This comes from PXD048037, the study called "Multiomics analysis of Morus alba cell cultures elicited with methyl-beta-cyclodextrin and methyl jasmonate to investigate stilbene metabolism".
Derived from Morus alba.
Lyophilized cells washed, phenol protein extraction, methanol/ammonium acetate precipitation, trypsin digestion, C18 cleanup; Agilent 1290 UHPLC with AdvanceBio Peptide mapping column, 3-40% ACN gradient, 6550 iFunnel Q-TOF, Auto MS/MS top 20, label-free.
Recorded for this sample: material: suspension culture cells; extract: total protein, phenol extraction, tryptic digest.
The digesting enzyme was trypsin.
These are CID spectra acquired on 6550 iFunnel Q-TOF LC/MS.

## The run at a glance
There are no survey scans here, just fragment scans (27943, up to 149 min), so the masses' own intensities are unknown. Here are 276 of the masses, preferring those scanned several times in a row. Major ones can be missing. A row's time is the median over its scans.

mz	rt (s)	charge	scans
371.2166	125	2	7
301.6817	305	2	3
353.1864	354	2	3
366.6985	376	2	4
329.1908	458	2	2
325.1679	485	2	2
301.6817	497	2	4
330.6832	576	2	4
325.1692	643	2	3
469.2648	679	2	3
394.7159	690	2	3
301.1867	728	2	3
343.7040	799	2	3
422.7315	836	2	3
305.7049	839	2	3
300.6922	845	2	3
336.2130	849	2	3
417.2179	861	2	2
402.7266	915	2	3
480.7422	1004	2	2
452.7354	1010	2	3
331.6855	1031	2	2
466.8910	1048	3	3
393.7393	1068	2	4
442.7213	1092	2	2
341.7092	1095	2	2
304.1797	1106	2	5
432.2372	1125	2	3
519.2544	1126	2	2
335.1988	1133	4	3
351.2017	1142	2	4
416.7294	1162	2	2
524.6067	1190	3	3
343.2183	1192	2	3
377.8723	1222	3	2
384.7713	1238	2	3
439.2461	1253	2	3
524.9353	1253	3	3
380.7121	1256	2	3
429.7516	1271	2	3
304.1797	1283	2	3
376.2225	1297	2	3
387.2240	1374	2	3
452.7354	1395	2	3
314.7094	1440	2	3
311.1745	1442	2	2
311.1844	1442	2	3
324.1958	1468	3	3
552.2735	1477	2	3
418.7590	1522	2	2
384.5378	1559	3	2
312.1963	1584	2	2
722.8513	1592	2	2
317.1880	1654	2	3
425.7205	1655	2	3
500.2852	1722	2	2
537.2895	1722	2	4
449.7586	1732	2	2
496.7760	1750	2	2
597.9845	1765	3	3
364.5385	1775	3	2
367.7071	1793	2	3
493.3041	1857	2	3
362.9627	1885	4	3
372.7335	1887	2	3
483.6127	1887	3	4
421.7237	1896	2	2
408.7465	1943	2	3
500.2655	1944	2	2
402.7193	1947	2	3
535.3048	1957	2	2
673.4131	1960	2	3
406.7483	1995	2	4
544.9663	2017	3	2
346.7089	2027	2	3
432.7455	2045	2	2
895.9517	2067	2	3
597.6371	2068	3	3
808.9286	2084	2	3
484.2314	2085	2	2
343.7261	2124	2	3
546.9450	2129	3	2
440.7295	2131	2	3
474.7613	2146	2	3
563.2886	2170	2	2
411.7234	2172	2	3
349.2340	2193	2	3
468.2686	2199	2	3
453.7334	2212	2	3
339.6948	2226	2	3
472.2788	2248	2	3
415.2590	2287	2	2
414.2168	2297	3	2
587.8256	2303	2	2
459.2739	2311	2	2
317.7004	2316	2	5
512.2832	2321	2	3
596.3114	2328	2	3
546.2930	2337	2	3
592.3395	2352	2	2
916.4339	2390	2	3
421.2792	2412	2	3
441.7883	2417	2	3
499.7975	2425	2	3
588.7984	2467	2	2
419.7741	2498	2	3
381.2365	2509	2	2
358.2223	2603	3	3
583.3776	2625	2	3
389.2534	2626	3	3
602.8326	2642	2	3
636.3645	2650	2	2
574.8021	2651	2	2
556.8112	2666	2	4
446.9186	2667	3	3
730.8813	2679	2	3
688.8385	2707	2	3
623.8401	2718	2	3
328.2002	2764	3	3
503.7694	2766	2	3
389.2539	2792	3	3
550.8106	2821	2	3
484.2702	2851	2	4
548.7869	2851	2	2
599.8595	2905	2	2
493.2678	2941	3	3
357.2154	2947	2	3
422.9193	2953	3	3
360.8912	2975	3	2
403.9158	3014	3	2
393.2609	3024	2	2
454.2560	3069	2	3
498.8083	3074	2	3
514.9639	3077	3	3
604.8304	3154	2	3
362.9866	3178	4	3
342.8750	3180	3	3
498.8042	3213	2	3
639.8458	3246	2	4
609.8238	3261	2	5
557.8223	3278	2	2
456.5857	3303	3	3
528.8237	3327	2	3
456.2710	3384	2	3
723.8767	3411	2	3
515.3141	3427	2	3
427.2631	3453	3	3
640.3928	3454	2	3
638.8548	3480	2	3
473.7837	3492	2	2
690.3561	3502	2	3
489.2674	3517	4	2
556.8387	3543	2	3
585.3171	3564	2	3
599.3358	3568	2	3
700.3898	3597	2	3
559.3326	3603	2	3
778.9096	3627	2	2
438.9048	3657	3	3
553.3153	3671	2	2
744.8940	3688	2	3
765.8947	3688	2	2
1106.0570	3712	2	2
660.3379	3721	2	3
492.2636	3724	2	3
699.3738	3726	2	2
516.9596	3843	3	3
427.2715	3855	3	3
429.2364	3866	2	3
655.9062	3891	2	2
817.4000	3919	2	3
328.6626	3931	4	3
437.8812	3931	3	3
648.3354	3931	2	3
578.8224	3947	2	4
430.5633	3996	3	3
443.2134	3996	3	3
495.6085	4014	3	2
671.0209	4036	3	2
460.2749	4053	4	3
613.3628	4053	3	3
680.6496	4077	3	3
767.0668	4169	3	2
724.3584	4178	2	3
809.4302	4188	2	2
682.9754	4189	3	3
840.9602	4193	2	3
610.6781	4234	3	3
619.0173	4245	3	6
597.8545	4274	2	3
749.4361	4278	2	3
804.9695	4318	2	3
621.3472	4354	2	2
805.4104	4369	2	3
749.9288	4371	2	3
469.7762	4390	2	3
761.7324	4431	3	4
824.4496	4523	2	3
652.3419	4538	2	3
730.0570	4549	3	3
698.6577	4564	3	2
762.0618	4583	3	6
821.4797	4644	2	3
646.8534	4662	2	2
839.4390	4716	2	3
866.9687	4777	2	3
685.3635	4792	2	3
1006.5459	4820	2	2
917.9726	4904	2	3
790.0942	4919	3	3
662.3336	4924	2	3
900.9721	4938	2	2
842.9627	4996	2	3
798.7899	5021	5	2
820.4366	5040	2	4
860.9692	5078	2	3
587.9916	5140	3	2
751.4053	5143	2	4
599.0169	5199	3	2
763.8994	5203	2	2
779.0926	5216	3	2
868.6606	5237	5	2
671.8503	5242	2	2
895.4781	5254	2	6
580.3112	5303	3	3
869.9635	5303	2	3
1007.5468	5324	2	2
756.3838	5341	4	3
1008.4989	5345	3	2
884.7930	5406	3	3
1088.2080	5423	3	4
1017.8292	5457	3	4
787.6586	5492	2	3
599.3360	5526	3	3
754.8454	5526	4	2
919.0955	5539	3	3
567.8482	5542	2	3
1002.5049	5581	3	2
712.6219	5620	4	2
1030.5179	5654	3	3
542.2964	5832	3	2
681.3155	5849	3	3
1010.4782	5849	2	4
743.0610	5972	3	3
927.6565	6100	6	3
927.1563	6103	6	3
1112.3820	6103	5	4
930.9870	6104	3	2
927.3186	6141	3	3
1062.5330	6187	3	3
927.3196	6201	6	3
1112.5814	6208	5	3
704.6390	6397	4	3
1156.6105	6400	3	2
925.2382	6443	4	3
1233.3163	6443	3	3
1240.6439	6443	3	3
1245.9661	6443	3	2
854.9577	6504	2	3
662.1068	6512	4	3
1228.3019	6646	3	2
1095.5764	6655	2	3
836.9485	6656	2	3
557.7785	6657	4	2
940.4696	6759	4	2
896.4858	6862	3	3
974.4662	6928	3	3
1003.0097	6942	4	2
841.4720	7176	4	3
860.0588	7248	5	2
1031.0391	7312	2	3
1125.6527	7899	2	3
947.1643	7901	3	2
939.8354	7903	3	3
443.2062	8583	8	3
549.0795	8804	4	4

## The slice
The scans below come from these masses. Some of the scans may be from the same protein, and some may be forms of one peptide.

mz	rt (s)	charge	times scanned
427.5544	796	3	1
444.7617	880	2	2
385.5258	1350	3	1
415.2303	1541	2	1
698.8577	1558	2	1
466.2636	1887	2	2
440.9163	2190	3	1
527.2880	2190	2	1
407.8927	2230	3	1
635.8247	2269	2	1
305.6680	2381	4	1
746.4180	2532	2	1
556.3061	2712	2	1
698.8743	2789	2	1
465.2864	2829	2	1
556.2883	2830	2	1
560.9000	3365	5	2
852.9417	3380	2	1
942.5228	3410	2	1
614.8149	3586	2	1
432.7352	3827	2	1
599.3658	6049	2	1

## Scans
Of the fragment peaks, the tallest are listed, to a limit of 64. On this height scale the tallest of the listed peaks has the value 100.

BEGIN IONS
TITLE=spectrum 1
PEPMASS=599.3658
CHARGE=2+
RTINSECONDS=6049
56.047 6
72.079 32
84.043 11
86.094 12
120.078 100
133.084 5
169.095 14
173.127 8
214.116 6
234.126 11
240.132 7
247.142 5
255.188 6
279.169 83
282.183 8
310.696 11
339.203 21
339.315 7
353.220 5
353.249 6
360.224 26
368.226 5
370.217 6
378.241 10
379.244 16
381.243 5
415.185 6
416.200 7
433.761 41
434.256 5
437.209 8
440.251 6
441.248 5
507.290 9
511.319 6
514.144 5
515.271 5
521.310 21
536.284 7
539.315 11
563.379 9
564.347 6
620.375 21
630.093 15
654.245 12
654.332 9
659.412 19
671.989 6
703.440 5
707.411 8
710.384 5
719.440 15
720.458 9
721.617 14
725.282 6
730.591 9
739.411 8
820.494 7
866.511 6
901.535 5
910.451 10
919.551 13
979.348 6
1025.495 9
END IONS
Fragment matches: y2 279.17; y3 378.24; y6 659.41; b5 440.25; b6 539.32; b8 707.41; b9 820.49; b10 919.55; b6-H2O 521.31; b10-H2O 901.54; a2 173.13; internal-VF 247.14; internal-PAI 282.18; internal-VPAA 339.20; internal-PAAVPA 507.29; imm. V 72.08; imm. L/I 86.09; imm. F 120.08
Proposed peptides:
#1 TVPAAVPAIVFL (prob. 70%)
From: Fructose-bisphosphate aldolase (L484_013807, W9R450, Morus notabilis), if the peptide is right

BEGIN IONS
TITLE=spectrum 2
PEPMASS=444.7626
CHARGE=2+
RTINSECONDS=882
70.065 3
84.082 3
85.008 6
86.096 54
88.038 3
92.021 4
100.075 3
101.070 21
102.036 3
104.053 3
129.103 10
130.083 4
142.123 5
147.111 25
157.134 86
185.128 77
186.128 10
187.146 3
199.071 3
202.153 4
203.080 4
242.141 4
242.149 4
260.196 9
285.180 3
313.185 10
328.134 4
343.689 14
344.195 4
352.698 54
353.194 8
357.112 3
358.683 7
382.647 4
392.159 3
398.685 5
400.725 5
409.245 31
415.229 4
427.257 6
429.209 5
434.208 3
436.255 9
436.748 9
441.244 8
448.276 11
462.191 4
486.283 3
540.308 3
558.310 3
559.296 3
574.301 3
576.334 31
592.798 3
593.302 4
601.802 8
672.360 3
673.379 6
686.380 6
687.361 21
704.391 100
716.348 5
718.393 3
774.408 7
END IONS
Fragment matches: y1 147.11; y2 260.20; y4 448.28; y5 576.33; y6 704.39; y6++ 352.70; y7++ 409.25; b2 185.13; b3 313.19; b4 441.24; y1-H2O 129.10; y6-H2O 686.38; y6-NH3 687.36; y6-H2O++ 343.69; y7-NH3++ 400.73; a2 157.13; internal-LQ 242.15; imm. L/I 86.10; imm. Q 101.07
Proposed peptides:
#1 ALQQSTLK (prob. 99%)
From: Fructose-bisphosphate aldolase (L484_013807, W9R450, Morus notabilis)

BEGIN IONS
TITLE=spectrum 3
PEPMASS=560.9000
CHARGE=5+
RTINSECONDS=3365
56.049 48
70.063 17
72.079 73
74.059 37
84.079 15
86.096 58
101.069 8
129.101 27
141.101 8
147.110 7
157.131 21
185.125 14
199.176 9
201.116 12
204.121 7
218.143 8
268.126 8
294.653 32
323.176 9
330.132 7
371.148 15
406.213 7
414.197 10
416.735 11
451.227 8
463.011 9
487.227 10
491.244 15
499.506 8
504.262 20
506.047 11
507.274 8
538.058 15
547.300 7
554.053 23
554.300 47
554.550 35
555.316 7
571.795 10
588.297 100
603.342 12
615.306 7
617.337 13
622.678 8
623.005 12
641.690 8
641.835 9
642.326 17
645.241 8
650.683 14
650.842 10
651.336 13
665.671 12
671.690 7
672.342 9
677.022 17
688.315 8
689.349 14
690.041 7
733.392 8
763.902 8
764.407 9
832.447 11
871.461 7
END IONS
Fragment matches: y1++ 74.06; y5 491.24; y6 588.30; y6++ 294.65; y7 689.35; b2 185.13; b4 414.20; b6 688.32; b9++ 507.27; b10++ 571.80; b12++ 650.84; b17+++ 622.68; b18+++ 671.69; y1-H2O 129.10; b12-H2O++ 641.84; b12-NH3++ 642.33; a2 157.13; imm. P 70.06; imm. V 72.08; imm. K-NH3 84.08; imm. L/I 86.10
Proposed peptides:
#1 ALNDHHVLLEGTLLKPNM[Oxidation]VTPGSEAK (prob. 90%)
From: Fructose-bisphosphate aldolase (L484_013807, W9R450, Morus notabilis)

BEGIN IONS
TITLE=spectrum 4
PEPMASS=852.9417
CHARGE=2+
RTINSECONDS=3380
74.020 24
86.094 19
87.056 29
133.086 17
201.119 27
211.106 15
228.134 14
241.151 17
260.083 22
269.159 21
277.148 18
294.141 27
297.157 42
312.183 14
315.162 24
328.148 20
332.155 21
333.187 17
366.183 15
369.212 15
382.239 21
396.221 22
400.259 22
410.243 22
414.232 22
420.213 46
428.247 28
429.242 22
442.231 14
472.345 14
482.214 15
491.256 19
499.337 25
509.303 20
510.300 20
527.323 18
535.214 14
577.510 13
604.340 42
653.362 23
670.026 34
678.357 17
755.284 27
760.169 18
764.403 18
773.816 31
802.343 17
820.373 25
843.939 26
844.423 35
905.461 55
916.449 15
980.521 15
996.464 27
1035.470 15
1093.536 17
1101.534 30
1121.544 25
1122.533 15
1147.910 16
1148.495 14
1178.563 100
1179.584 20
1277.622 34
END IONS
Fragment matches: y3 333.19; y4 420.21; y5 491.26; y6 604.34; y9 905.46; y11 1121.54; y12 1178.56; y13 1277.62; b2 228.13; b3 315.16; b4 428.25; b5 527.32; b11 1101.53; b2-NH3 211.11; b3-H2O 297.16; b4-H2O 410.24; b5-H2O 509.30; b5-NH3 510.30; b7-H2O 653.36; p-H2O++ 843.94; p-NH3++ 844.42; internal-NSLV 414.23; imm. L/I 86.09; imm. N 87.06
Proposed peptides:
#1 LNSLVGSESDVLASASR (prob. 99%)
From: Protein disulfide-isomerase (L484_007658, W9RV77, Morus notabilis)

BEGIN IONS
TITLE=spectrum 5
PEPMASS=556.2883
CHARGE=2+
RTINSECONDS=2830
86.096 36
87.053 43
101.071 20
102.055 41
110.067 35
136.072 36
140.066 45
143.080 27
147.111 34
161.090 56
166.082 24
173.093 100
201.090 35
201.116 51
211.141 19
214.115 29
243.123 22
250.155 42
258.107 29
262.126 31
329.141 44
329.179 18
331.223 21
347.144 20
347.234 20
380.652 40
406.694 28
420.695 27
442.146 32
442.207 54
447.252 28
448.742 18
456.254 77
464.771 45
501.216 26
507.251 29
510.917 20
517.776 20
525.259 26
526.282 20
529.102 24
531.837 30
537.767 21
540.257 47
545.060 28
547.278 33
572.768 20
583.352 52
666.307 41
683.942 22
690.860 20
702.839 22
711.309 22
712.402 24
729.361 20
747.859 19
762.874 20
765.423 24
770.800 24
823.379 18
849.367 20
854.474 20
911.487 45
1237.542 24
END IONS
Fragment matches: y1 147.11; y5 583.35; y6 712.40; y8 854.47; y9 911.49; y9++ 456.25; b2 201.09; b3 258.11; b4 329.14; y7-H2O 765.42; y9-H2O++ 447.25; a2 173.09; p-H2O++ 547.28; imm. L/I 86.10; imm. E 102.06
Proposed peptides:
#1 AEGAAESLHVK (prob. 95%)
From: Fructose-bisphosphate aldolase (L484_013807, W9R450, Morus notabilis)

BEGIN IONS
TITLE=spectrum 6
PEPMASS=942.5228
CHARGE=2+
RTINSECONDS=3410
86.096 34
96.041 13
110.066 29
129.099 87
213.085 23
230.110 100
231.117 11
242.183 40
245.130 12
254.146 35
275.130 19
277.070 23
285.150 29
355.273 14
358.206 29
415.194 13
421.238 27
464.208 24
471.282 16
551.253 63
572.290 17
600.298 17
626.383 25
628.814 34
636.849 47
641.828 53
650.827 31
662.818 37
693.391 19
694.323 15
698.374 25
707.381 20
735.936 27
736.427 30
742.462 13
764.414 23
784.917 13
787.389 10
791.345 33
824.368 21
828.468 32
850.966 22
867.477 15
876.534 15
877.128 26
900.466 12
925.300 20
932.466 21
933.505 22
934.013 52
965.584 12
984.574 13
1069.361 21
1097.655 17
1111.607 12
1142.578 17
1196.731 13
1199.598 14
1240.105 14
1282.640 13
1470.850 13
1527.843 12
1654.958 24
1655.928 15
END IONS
Fragment matches: y2 230.11; y3 358.21; y9 984.57; y10 1097.66; y11 1196.73; y13 1470.85; y13++ 735.94; b5 551.25; b7 787.39; b8 900.47; b10 1142.58; b11 1199.60; b12++ 650.83; b13++ 707.38; b15 1654.96; y2-NH3 213.09; y14-NH3++ 784.92; b12-H2O 1282.64; b12-H2O++ 641.83; b13-H2O++ 698.37; b16-H2O++ 867.48; p-H2O++ 933.51; p-NH3++ 934.01; internal-LLK 355.27; imm. L/I 86.10
Proposed peptides:
#1 ALNDHHVLLEGTLLKPN (prob. 99%)
From: Fructose-bisphosphate aldolase (L484_013807, W9R450, Morus notabilis)

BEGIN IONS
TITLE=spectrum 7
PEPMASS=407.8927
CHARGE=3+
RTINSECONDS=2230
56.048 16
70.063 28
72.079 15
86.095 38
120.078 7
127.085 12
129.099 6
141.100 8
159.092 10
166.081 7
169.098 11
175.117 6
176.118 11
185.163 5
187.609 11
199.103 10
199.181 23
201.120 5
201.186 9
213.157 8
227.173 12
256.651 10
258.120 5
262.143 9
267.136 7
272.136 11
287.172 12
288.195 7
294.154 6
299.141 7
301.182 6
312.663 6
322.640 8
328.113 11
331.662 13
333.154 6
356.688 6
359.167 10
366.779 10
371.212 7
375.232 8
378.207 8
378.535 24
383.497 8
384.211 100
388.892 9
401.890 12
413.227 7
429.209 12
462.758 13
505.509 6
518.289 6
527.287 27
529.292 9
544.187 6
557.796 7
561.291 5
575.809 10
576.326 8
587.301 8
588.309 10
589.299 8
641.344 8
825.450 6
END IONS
Fragment matches: y1 175.12; y3 375.23; y4++ 256.65; y5 641.34; y6++ 356.69; y7 825.45; y7++ 413.23; y8++ 462.76; y9++ 527.29; y10++ 575.81; y10+++ 384.21; b2 169.10; y5-NH3++ 312.66; y9-H2O++ 518.29; a2 141.10; p-H2O+++ 401.89; imm. P 70.06; imm. V 72.08; imm. L/I 86.10
Proposed peptides:
#1 APEVIAEHTVR (prob. 99%)
From: Fructose-bisphosphate aldolase (L484_013807, W9R450, Morus notabilis)

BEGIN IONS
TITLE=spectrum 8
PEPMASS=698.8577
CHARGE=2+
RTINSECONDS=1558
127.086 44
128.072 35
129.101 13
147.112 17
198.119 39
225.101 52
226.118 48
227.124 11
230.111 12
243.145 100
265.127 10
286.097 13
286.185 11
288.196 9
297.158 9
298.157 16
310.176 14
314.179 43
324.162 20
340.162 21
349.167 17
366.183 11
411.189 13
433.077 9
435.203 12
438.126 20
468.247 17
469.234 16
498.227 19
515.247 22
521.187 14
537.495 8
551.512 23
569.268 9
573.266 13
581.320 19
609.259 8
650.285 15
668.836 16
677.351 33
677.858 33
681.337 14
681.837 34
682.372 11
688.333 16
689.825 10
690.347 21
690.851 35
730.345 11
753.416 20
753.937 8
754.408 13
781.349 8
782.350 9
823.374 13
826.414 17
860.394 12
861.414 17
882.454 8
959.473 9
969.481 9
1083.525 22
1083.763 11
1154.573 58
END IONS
Fragment matches: y1 147.11; y2 310.18; y4 468.25; y5 581.32; y6 682.37; y7 753.42; y8 882.45; y9 969.48; y10 1083.53; y11 1154.57; b2 243.15; b3 314.18; y1-H2O 129.10; y11-NH3++ 569.27; b2-NH3 226.12; b3-NH3 297.16; b5-NH3 498.23; b7-H2O++ 349.17; a3 286.19; p-NH3++ 690.35; p-NH3++ M+1 690.85
Proposed peptides:
#1 AK[Carbamyl]ANSEATLGTYK (prob. 75%)
#2 [Carbamyl]-AKANSEATLGTYK (prob. 15%)
These differ only in where the modification sits.
From: Fructose-bisphosphate aldolase (L484_013807, W9R450, Morus notabilis)

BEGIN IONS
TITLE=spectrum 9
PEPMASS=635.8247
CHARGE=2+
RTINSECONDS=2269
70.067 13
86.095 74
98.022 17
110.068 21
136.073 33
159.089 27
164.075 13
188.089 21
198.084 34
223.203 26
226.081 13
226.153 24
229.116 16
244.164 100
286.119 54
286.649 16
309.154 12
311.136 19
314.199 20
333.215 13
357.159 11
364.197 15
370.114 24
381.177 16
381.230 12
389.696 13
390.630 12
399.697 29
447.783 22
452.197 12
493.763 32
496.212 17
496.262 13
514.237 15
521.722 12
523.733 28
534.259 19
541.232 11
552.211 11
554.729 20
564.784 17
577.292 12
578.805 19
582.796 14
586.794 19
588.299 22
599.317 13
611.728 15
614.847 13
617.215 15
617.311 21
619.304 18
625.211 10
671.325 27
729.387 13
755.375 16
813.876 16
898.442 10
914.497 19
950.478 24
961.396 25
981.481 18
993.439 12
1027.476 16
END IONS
Fragment matches: y2 244.16; y6 729.39; y8 914.50; b2 286.12; b3 357.16; b6 671.33; b9 1027.48; b9++ 514.24; imm. P 70.07; imm. L/I 86.10
Proposed peptides:
#1 [Formyl]-AWAGKEENIPK (prob. 80%)
From: Fructose-bisphosphate aldolase (L484_013807, W9R450, Morus notabilis), if the peptide is right

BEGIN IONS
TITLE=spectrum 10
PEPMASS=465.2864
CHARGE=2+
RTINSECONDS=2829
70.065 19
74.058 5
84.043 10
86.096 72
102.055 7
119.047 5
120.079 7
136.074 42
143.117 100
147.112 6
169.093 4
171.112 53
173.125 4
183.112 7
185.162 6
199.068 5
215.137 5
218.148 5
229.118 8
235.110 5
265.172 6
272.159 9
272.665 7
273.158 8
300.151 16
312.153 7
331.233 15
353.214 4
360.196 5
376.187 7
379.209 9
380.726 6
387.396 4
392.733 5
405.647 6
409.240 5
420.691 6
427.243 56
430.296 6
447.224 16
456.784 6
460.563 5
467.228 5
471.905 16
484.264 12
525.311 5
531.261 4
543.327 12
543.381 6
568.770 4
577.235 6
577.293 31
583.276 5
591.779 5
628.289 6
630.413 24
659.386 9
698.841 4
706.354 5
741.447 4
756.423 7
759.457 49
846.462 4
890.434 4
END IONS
Fragment matches: y1 147.11; y2 218.15; y3 331.23; y4 430.30; y5 543.38; y6 630.41; y7 759.46; b2 171.11; b3 300.15; y7-H2O 741.45; a2 143.12; a3 272.16; imm. E-H2O 84.04; imm. L/I 86.10; imm. E 102.06
Proposed peptides:
#1 GIESIVIAK (prob. 99%)
From: Protein disulfide-isomerase (L484_007658, W9RV77, Morus notabilis)

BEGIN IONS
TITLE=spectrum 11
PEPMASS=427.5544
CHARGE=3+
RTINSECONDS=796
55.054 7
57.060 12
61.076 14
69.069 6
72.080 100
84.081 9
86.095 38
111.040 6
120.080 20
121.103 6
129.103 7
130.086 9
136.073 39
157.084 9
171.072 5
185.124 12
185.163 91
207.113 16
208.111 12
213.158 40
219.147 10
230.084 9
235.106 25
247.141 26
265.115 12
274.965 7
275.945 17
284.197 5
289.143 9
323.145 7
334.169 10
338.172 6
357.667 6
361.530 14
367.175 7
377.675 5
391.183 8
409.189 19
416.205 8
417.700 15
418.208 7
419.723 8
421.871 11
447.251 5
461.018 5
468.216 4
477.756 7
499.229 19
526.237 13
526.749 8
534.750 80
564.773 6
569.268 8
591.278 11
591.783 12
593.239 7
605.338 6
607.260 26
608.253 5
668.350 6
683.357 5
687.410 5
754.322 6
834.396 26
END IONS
Fragment matches: y4 447.25; y7++ 367.18; y8++ 417.70; y9++ 499.23; y10++ 534.75; b2 213.16; b3 284.20; b6 605.34; b8 834.40; y1-H2O 129.10; y1-NH3 130.09; y8-NH3++ 409.19; y10-NH3++ 526.24; a2 185.16; p-NH3+++ 421.87; internal-AY-CO 207.11; internal-AY 235.11; imm. V 72.08; imm. K-NH3 84.08; imm. L/I 86.10; imm. Y 136.07
Proposed peptides:
#1 VIAYTGNDDGKK (prob. 99%)
From: Protein disulfide-isomerase (L484_007658, W9RV77, Morus notabilis)

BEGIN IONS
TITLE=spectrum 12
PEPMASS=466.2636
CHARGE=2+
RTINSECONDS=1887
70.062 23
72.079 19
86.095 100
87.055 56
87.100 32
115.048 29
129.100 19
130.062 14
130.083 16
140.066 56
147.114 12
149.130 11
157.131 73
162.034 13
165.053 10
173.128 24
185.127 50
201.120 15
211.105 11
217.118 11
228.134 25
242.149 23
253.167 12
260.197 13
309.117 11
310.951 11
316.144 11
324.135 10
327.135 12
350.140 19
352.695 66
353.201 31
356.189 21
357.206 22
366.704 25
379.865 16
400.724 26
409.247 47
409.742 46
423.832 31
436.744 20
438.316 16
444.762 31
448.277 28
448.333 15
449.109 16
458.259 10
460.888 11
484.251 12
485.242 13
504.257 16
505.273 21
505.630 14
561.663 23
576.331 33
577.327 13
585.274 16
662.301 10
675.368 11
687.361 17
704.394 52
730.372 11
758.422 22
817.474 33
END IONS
Compared with scan 2, the neutral mass is about 43.00 Da heavier. Shared peaks include that scan's y1, y2, y4, y5, y6, y6++ and y7++. Shifted by that mass: scan 2's b2 to 228.13, b3 to 356.19, b4 to 484.25.
Fragment matches: y1 147.11; y2 260.20; y4 448.28; y5 576.33; y6 704.39; y6++ 352.70; y7 817.47; y7++ 409.25; b1 115.05; b2 228.13; b3 356.19; b4 484.25; y6-NH3 687.36; y7-NH3++ 400.72; a1 87.06; imm. L/I 86.10
Proposed peptides:
#1 [Carbamyl]-ALQQSTLK (prob. 85%)
From: Fructose-bisphosphate aldolase (L484_013807, W9R450, Morus notabilis)

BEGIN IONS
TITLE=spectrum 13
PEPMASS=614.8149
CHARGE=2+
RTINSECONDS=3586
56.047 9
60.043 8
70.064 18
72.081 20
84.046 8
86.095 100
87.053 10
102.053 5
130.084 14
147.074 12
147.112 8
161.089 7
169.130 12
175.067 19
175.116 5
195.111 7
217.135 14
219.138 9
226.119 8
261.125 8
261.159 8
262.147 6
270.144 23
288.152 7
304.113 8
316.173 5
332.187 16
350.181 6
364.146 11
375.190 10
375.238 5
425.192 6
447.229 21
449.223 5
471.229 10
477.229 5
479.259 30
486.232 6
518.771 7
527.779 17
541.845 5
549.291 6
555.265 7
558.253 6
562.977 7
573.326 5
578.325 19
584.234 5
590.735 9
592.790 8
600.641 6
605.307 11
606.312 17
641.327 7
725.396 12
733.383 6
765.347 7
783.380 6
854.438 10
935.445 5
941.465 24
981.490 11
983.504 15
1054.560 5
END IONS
Fragment matches: y1 147.11; y2 261.16; y3 332.19; y4 479.26; y5 578.33; y6 725.40; y7 854.44; y8 941.47; y8++ 471.23; y9 1054.56; y9++ 527.78; b3 288.15; b4 375.19; y1-NH3 130.08; y9-H2O++ 518.77; b3-H2O 270.14; a2 147.07; internal-SEF 364.15; internal-ISEF 477.23; imm. S 60.04; imm. V 72.08; imm. L/I 86.10; imm. E 102.05
Proposed peptides:
#1 SSISEFVFANK (prob. 99%)
From: Protein disulfide-isomerase (L484_007658, W9RV77, Morus notabilis)

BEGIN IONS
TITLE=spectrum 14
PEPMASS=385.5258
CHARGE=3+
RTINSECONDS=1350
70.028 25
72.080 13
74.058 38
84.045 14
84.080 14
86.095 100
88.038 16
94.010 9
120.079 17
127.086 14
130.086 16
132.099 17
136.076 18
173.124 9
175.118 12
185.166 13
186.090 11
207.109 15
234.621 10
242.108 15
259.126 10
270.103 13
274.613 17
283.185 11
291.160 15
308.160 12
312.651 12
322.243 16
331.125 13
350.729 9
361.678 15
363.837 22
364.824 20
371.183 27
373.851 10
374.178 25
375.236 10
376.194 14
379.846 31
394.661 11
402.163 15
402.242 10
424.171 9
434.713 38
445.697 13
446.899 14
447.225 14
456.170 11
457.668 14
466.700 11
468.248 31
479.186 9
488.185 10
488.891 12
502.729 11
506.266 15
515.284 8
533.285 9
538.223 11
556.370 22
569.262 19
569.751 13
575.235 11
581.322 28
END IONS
Fragment matches: y4 468.25; y5 581.32; b2 186.09; b4 402.16; y1-NH3 130.09; b5-NH3 456.17; p-NH3+++ 379.85; internal-NSE 331.13; imm. E-H2O 84.05; imm. K-NH3 84.08; imm. L/I 86.10; imm. Y 136.08
Proposed peptides:
#1 ANSEATLGTYK (prob. 85%)
From: Fructose-bisphosphate aldolase (L484_013807, W9R450, Morus notabilis)

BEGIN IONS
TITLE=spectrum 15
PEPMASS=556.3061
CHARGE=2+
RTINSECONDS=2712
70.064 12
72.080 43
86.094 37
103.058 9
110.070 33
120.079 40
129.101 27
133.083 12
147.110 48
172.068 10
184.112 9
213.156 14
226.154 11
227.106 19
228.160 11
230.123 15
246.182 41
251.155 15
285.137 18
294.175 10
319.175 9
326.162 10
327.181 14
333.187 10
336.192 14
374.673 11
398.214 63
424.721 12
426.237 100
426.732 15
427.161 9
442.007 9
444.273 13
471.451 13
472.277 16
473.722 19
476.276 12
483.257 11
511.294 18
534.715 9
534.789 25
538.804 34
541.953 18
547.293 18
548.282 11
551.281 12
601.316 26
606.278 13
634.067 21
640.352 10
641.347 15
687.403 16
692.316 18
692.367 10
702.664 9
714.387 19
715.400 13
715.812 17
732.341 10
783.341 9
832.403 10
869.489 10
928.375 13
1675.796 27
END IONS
Fragment matches: y1 147.11; y2 246.18; y4 472.28; y5 601.32; y7++ 426.24; b3 398.21; b4 511.29; b5 640.35; b8++ 483.26; y1-H2O 129.10; b7-H2O++ 424.72; internal-FH 285.14; imm. P 70.06; imm. V 72.08; imm. L/I 86.09; imm. H 110.07; imm. F 120.08
Proposed peptides:
#1 LFHIEPEVK (prob. 90%)
From: Protein disulfide-isomerase (L484_007658, W9RV77, Morus notabilis)

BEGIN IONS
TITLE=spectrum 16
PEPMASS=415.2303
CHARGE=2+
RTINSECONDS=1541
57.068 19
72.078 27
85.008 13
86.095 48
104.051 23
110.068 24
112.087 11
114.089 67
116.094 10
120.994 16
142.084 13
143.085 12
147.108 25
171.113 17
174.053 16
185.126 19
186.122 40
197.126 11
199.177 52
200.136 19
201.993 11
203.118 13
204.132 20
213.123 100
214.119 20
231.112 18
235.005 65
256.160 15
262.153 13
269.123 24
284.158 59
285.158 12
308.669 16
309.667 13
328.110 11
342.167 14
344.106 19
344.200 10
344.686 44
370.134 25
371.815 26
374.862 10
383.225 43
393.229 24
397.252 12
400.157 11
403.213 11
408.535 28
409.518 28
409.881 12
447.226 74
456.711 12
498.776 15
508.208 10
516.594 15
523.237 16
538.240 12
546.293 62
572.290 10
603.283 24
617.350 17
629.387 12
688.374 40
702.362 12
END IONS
Fragment matches: y2 204.13; y5 603.28; b4++ 256.16; y2-H2O 186.12; a2 199.18; imm. L/I 86.10
Proposed peptides:
#1 LIHFDGK (prob. 85%)
From: Protein disulfide-isomerase (L484_007658, W9RV77, Morus notabilis)

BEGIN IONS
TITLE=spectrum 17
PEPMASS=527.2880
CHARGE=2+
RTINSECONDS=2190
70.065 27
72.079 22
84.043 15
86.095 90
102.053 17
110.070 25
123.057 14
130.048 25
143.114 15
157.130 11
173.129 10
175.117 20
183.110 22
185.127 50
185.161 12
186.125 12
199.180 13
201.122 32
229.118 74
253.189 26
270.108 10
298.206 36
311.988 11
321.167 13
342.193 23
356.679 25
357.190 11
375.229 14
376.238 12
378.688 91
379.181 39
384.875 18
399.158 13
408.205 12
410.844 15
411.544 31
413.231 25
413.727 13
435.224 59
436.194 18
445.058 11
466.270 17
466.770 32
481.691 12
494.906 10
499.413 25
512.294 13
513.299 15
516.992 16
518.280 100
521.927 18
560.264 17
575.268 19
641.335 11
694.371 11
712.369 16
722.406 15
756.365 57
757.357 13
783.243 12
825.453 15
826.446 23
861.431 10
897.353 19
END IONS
Against scan 7, this peptide measures about 168.09 Da lighter. Shared peaks include that scan's y1, y3, y5 and y7.
Fragment matches: y1 175.12; y3 375.23; y4 512.29; y5 641.34; y5++ 321.17; y6 712.37; y7 825.45; b2 229.12; b4 413.23; y6-H2O 694.37; b8-H2O 861.43; a1 102.05; a2 201.12; p-H2O++ 518.28; imm. V 72.08; imm. E-H2O 84.04; imm. L/I 86.10; imm. H 110.07
Proposed peptides:
#1 EVIAEHTVR (prob. 99%)
From: Fructose-bisphosphate aldolase (L484_013807, W9R450, Morus notabilis)

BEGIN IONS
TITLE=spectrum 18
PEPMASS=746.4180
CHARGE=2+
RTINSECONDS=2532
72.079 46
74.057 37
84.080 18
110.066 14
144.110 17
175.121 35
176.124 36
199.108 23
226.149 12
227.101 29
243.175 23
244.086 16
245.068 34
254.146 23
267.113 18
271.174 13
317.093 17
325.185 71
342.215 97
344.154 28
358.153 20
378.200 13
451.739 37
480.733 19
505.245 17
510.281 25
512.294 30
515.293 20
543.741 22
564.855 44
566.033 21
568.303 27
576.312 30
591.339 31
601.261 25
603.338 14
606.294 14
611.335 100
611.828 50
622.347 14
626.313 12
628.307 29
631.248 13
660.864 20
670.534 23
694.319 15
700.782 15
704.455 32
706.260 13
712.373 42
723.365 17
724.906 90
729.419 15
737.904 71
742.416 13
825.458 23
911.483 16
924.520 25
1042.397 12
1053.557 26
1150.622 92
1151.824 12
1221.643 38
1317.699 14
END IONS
Compared with scan 17, this peptide measures about 438.26 Da heavier. The peaks in common include scan 17's y1, y4, y6 and y7.
Fragment matches: y1 175.12; y4 512.29; y6 712.37; y7 825.46; y8 924.52; y9 1053.56; y10 1150.62; y11 1221.64; y11++ 611.34; y12++ 660.86; b2 271.17; b3 342.22; b5 568.30; b12 1317.70; b2-NH3 254.15; b3-NH3 325.19; p-NH3++ 737.90; internal-PE-CO 199.11; internal-PE 227.10; imm. V 72.08
Proposed peptides:
#1 K[Carbamyl]VAPEVIAEHTVR (prob. 90%)
From: Fructose-bisphosphate aldolase (L484_013807, W9R450, Morus notabilis)

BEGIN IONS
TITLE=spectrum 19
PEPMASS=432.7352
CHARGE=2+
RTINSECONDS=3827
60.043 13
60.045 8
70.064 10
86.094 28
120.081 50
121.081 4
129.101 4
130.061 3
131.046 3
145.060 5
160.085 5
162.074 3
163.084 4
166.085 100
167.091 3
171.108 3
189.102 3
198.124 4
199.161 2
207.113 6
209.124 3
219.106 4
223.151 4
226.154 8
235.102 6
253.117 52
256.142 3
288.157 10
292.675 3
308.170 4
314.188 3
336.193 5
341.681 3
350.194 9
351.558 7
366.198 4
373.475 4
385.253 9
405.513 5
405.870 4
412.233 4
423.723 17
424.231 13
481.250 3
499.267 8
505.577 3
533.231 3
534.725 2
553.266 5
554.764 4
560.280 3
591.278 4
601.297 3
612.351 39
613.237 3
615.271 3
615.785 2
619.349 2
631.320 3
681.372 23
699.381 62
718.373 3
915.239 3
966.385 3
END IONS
Fragment matches: y1 166.09; y2 253.12; y3 366.20; b2 226.15; b3 412.23; b4 499.27; b5 612.35; b6 699.38; b6++ 350.19; b4-H2O 481.25; b6-H2O 681.37; b6-NH3++ 341.68; p-H2O++ 423.72; imm. S 60.05; imm. P 70.06; imm. L/I 86.09; imm. F 120.08
Proposed peptides:
#1 KPWSLSF (prob. 90%)
From: Fructose-bisphosphate aldolase (L484_013807, W9R450, Morus notabilis)

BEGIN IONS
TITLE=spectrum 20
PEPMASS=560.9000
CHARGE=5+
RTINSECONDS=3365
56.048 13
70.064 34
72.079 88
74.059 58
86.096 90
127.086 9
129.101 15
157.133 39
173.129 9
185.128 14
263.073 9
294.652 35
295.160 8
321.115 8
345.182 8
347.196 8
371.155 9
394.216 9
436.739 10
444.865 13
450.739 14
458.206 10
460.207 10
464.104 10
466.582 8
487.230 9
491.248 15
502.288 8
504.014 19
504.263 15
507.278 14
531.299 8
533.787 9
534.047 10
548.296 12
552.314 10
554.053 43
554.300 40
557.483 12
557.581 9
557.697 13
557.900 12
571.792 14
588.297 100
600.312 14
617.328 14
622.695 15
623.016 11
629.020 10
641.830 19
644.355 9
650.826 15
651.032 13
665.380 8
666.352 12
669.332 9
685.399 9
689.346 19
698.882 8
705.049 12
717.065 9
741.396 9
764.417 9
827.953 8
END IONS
Same precursor as scan 3 and at about the same time. Recurring here: that scan's b2, b9++, b10++, y1++, y5, y6, y6++ and y7.
Fragment matches: y1++ 74.06; y3 347.20; y5 491.25; y6 588.30; y6++ 294.65; y7 689.35; y7++ 345.18; y20+++ 705.05; b2 185.13; b8++ 450.74; b9++ 507.28; b10++ 571.79; b11++ 600.31; b12++ 650.83; b15++ 827.95; b15+++ 552.31; y1-H2O 129.10; b12-H2O++ 641.83; a2 157.13; internal-PGSE 371.16; internal-PNM[Oxidation]V 458.21; internal-KPNM[Oxidation] 487.23; imm. P 70.06; imm. V 72.08; imm. L/I 86.10
Proposed peptides:
#1 ALNDHHVLLEGTLLKPNM[Oxidation]VTPGSEAK (prob. 99%)
From: Fructose-bisphosphate aldolase (L484_013807, W9R450, Morus notabilis)

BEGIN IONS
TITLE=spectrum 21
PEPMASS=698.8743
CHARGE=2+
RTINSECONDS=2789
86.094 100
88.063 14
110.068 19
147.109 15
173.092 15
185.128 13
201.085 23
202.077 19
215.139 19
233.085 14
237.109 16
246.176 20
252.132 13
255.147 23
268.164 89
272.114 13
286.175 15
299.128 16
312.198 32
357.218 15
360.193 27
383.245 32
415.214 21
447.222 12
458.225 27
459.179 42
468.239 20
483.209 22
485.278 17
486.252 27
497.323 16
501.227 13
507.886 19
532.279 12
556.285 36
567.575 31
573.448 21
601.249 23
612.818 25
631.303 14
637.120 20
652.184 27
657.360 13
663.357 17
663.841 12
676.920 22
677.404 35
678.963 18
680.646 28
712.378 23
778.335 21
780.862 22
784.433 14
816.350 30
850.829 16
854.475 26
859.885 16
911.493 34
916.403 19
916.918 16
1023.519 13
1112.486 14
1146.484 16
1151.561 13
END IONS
Compared with scan 5, this peptide measures about 285.17 Da heavier. Shared peaks include scan 5's y8 and y9. Shifted by that mass: that scan's b2 to 486.25 (b5 here).
Fragment matches: y3 383.25; y8 854.48; y9 911.49; y11++ 556.29; y13++ 663.36; b2 173.09; b3 286.18; b4 357.22; b5 486.25; b12 1151.56; y10-NH3 1023.52; b3-H2O 268.16; b5-H2O 468.24; internal-TLAE 415.21; imm. L/I 86.09
Proposed peptides:
#1 ATLAEGAAESLHVK (prob. 99%)
From: Fructose-bisphosphate aldolase (L484_013807, W9R450, Morus notabilis)

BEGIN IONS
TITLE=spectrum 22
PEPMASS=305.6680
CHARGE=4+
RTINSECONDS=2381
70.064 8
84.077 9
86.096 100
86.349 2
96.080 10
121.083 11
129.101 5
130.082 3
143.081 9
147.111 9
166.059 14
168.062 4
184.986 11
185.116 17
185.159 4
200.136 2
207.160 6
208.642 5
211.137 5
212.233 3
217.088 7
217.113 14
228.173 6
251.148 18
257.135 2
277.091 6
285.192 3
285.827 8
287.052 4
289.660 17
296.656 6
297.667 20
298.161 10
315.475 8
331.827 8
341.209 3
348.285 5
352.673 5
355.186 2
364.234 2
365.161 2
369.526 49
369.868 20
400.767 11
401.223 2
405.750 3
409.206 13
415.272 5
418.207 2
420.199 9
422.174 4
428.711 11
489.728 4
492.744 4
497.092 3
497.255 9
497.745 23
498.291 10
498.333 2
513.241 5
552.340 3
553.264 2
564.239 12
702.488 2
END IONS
Fragment matches: y1 147.11; y3 409.21; y5++ 297.67; y6++ 355.19; y7++ 428.71; y8+++ 331.83; y9+++ 369.53; b3 364.23; y1-H2O 129.10; y7-NH3++ 420.20; internal-IHFD 513.24; imm. L/I 86.10
Proposed peptides:
#1 LIHFDGKFDK (prob. 99%)
From: Protein disulfide-isomerase (L484_007658, W9RV77, Morus notabilis)

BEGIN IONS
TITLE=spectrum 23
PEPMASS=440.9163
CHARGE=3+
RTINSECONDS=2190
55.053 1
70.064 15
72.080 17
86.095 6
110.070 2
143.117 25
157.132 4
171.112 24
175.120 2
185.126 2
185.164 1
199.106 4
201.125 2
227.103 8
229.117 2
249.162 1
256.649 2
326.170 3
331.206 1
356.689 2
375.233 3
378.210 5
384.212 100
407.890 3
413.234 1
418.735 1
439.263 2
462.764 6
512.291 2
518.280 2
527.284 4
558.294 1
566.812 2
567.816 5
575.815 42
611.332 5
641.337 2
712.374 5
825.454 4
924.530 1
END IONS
Relative to scan 7, the neutral mass is about 99.07 Da heavier. Shared peaks include that scan's y5, y6++, y7, y7++, y8++, y9++, y10++ and y10+++.
Fragment matches: y1 175.12; y3 375.23; y4 512.29; y4++ 256.65; y5 641.34; y6 712.37; y6++ 356.69; y7 825.45; y7++ 413.23; y8 924.53; y8++ 462.76; y9++ 527.28; y10++ 575.82; y10+++ 384.21; y11++ 611.33; y11+++ 407.89; b2 171.11; y9-H2O++ 518.28; y10-H2O++ 566.81; a2 143.12; internal-IA-CO 157.13; internal-IA 185.13; internal-PE-CO 199.11; internal-TV 201.13; internal-PE 227.10; internal-EV 229.12; internal-PEV 326.17; imm. P 70.06; imm. V 72.08; imm. L/I 86.10; imm. H 110.07
Proposed peptides:
#1 VAPEVIAEHTVR (prob. 99%)
From: Fructose-bisphosphate aldolase (L484_013807, W9R450, Morus notabilis)

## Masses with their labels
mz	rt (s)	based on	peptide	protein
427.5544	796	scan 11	VIAYTGNDDGKK	Protein disulfide-isomerase (W9RV77)
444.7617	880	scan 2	ALQQSTLK	Fructose-bisphosphate aldolase (W9R450)
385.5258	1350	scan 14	ANSEATLGTYK	Fructose-bisphosphate aldolase (W9R450)
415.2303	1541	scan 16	LIHFDGK	Protein disulfide-isomerase (W9RV77)
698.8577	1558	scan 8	AK[Carbamyl]ANSEATLGTYK (site uncertain)	Fructose-bisphosphate aldolase (W9R450)
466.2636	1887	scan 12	[Carbamyl]-ALQQSTLK	Fructose-bisphosphate aldolase (W9R450)
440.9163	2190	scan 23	VAPEVIAEHTVR	Fructose-bisphosphate aldolase (W9R450)
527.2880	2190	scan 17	EVIAEHTVR	Fructose-bisphosphate aldolase (W9R450)
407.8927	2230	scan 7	APEVIAEHTVR	Fructose-bisphosphate aldolase (W9R450)
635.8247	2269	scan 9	[Formyl]-AWAGKEENIPK (uncertain)	Fructose-bisphosphate aldolase (W9R450), if the peptide is right
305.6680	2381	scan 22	LIHFDGKFDK	Protein disulfide-isomerase (W9RV77)
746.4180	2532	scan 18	K[Carbamyl]VAPEVIAEHTVR	Fructose-bisphosphate aldolase (W9R450)
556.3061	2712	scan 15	LFHIEPEVK	Protein disulfide-isomerase (W9RV77)
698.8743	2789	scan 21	ATLAEGAAESLHVK	Fructose-bisphosphate aldolase (W9R450)
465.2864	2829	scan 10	GIESIVIAK	Protein disulfide-isomerase (W9RV77)
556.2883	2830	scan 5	AEGAAESLHVK	Fructose-bisphosphate aldolase (W9R450)
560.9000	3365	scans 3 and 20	ALNDHHVLLEGTLLKPNM[Oxidation]VTPGSEAK	Fructose-bisphosphate aldolase (W9R450)
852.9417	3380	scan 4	LNSLVGSESDVLASASR	Protein disulfide-isomerase (W9RV77)
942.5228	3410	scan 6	ALNDHHVLLEGTLLKPN	Fructose-bisphosphate aldolase (W9R450)
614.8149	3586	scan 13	SSISEFVFANK	Protein disulfide-isomerase (W9RV77)
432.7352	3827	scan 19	KPWSLSF	Fructose-bisphosphate aldolase (W9R450)
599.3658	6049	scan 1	TVPAAVPAIVFL (uncertain)	Fructose-bisphosphate aldolase (W9R450), if the peptide is right

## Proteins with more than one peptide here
- Scans 2, 3, 5, 6, 7, 8, 12, 14, 17, 18, 19, 20, 21 and 23: 12 peptides of Fructose-bisphosphate aldolase (L484_013807, W9R450, Morus notabilis). These scans cover residues 211-249, 288-294, 299-306, 326-338 and 341-354 of its 358 residues. Scans 1 and 9 may belong here too.
- Scans 4, 10, 11, 13, 15, 16 and 22: 7 peptides of Protein disulfide-isomerase (L484_007658, W9RV77, Morus notabilis). These scans cover residues 228-244, 262-270, 284-304, 384-395 and 483-491 of its 583 residues.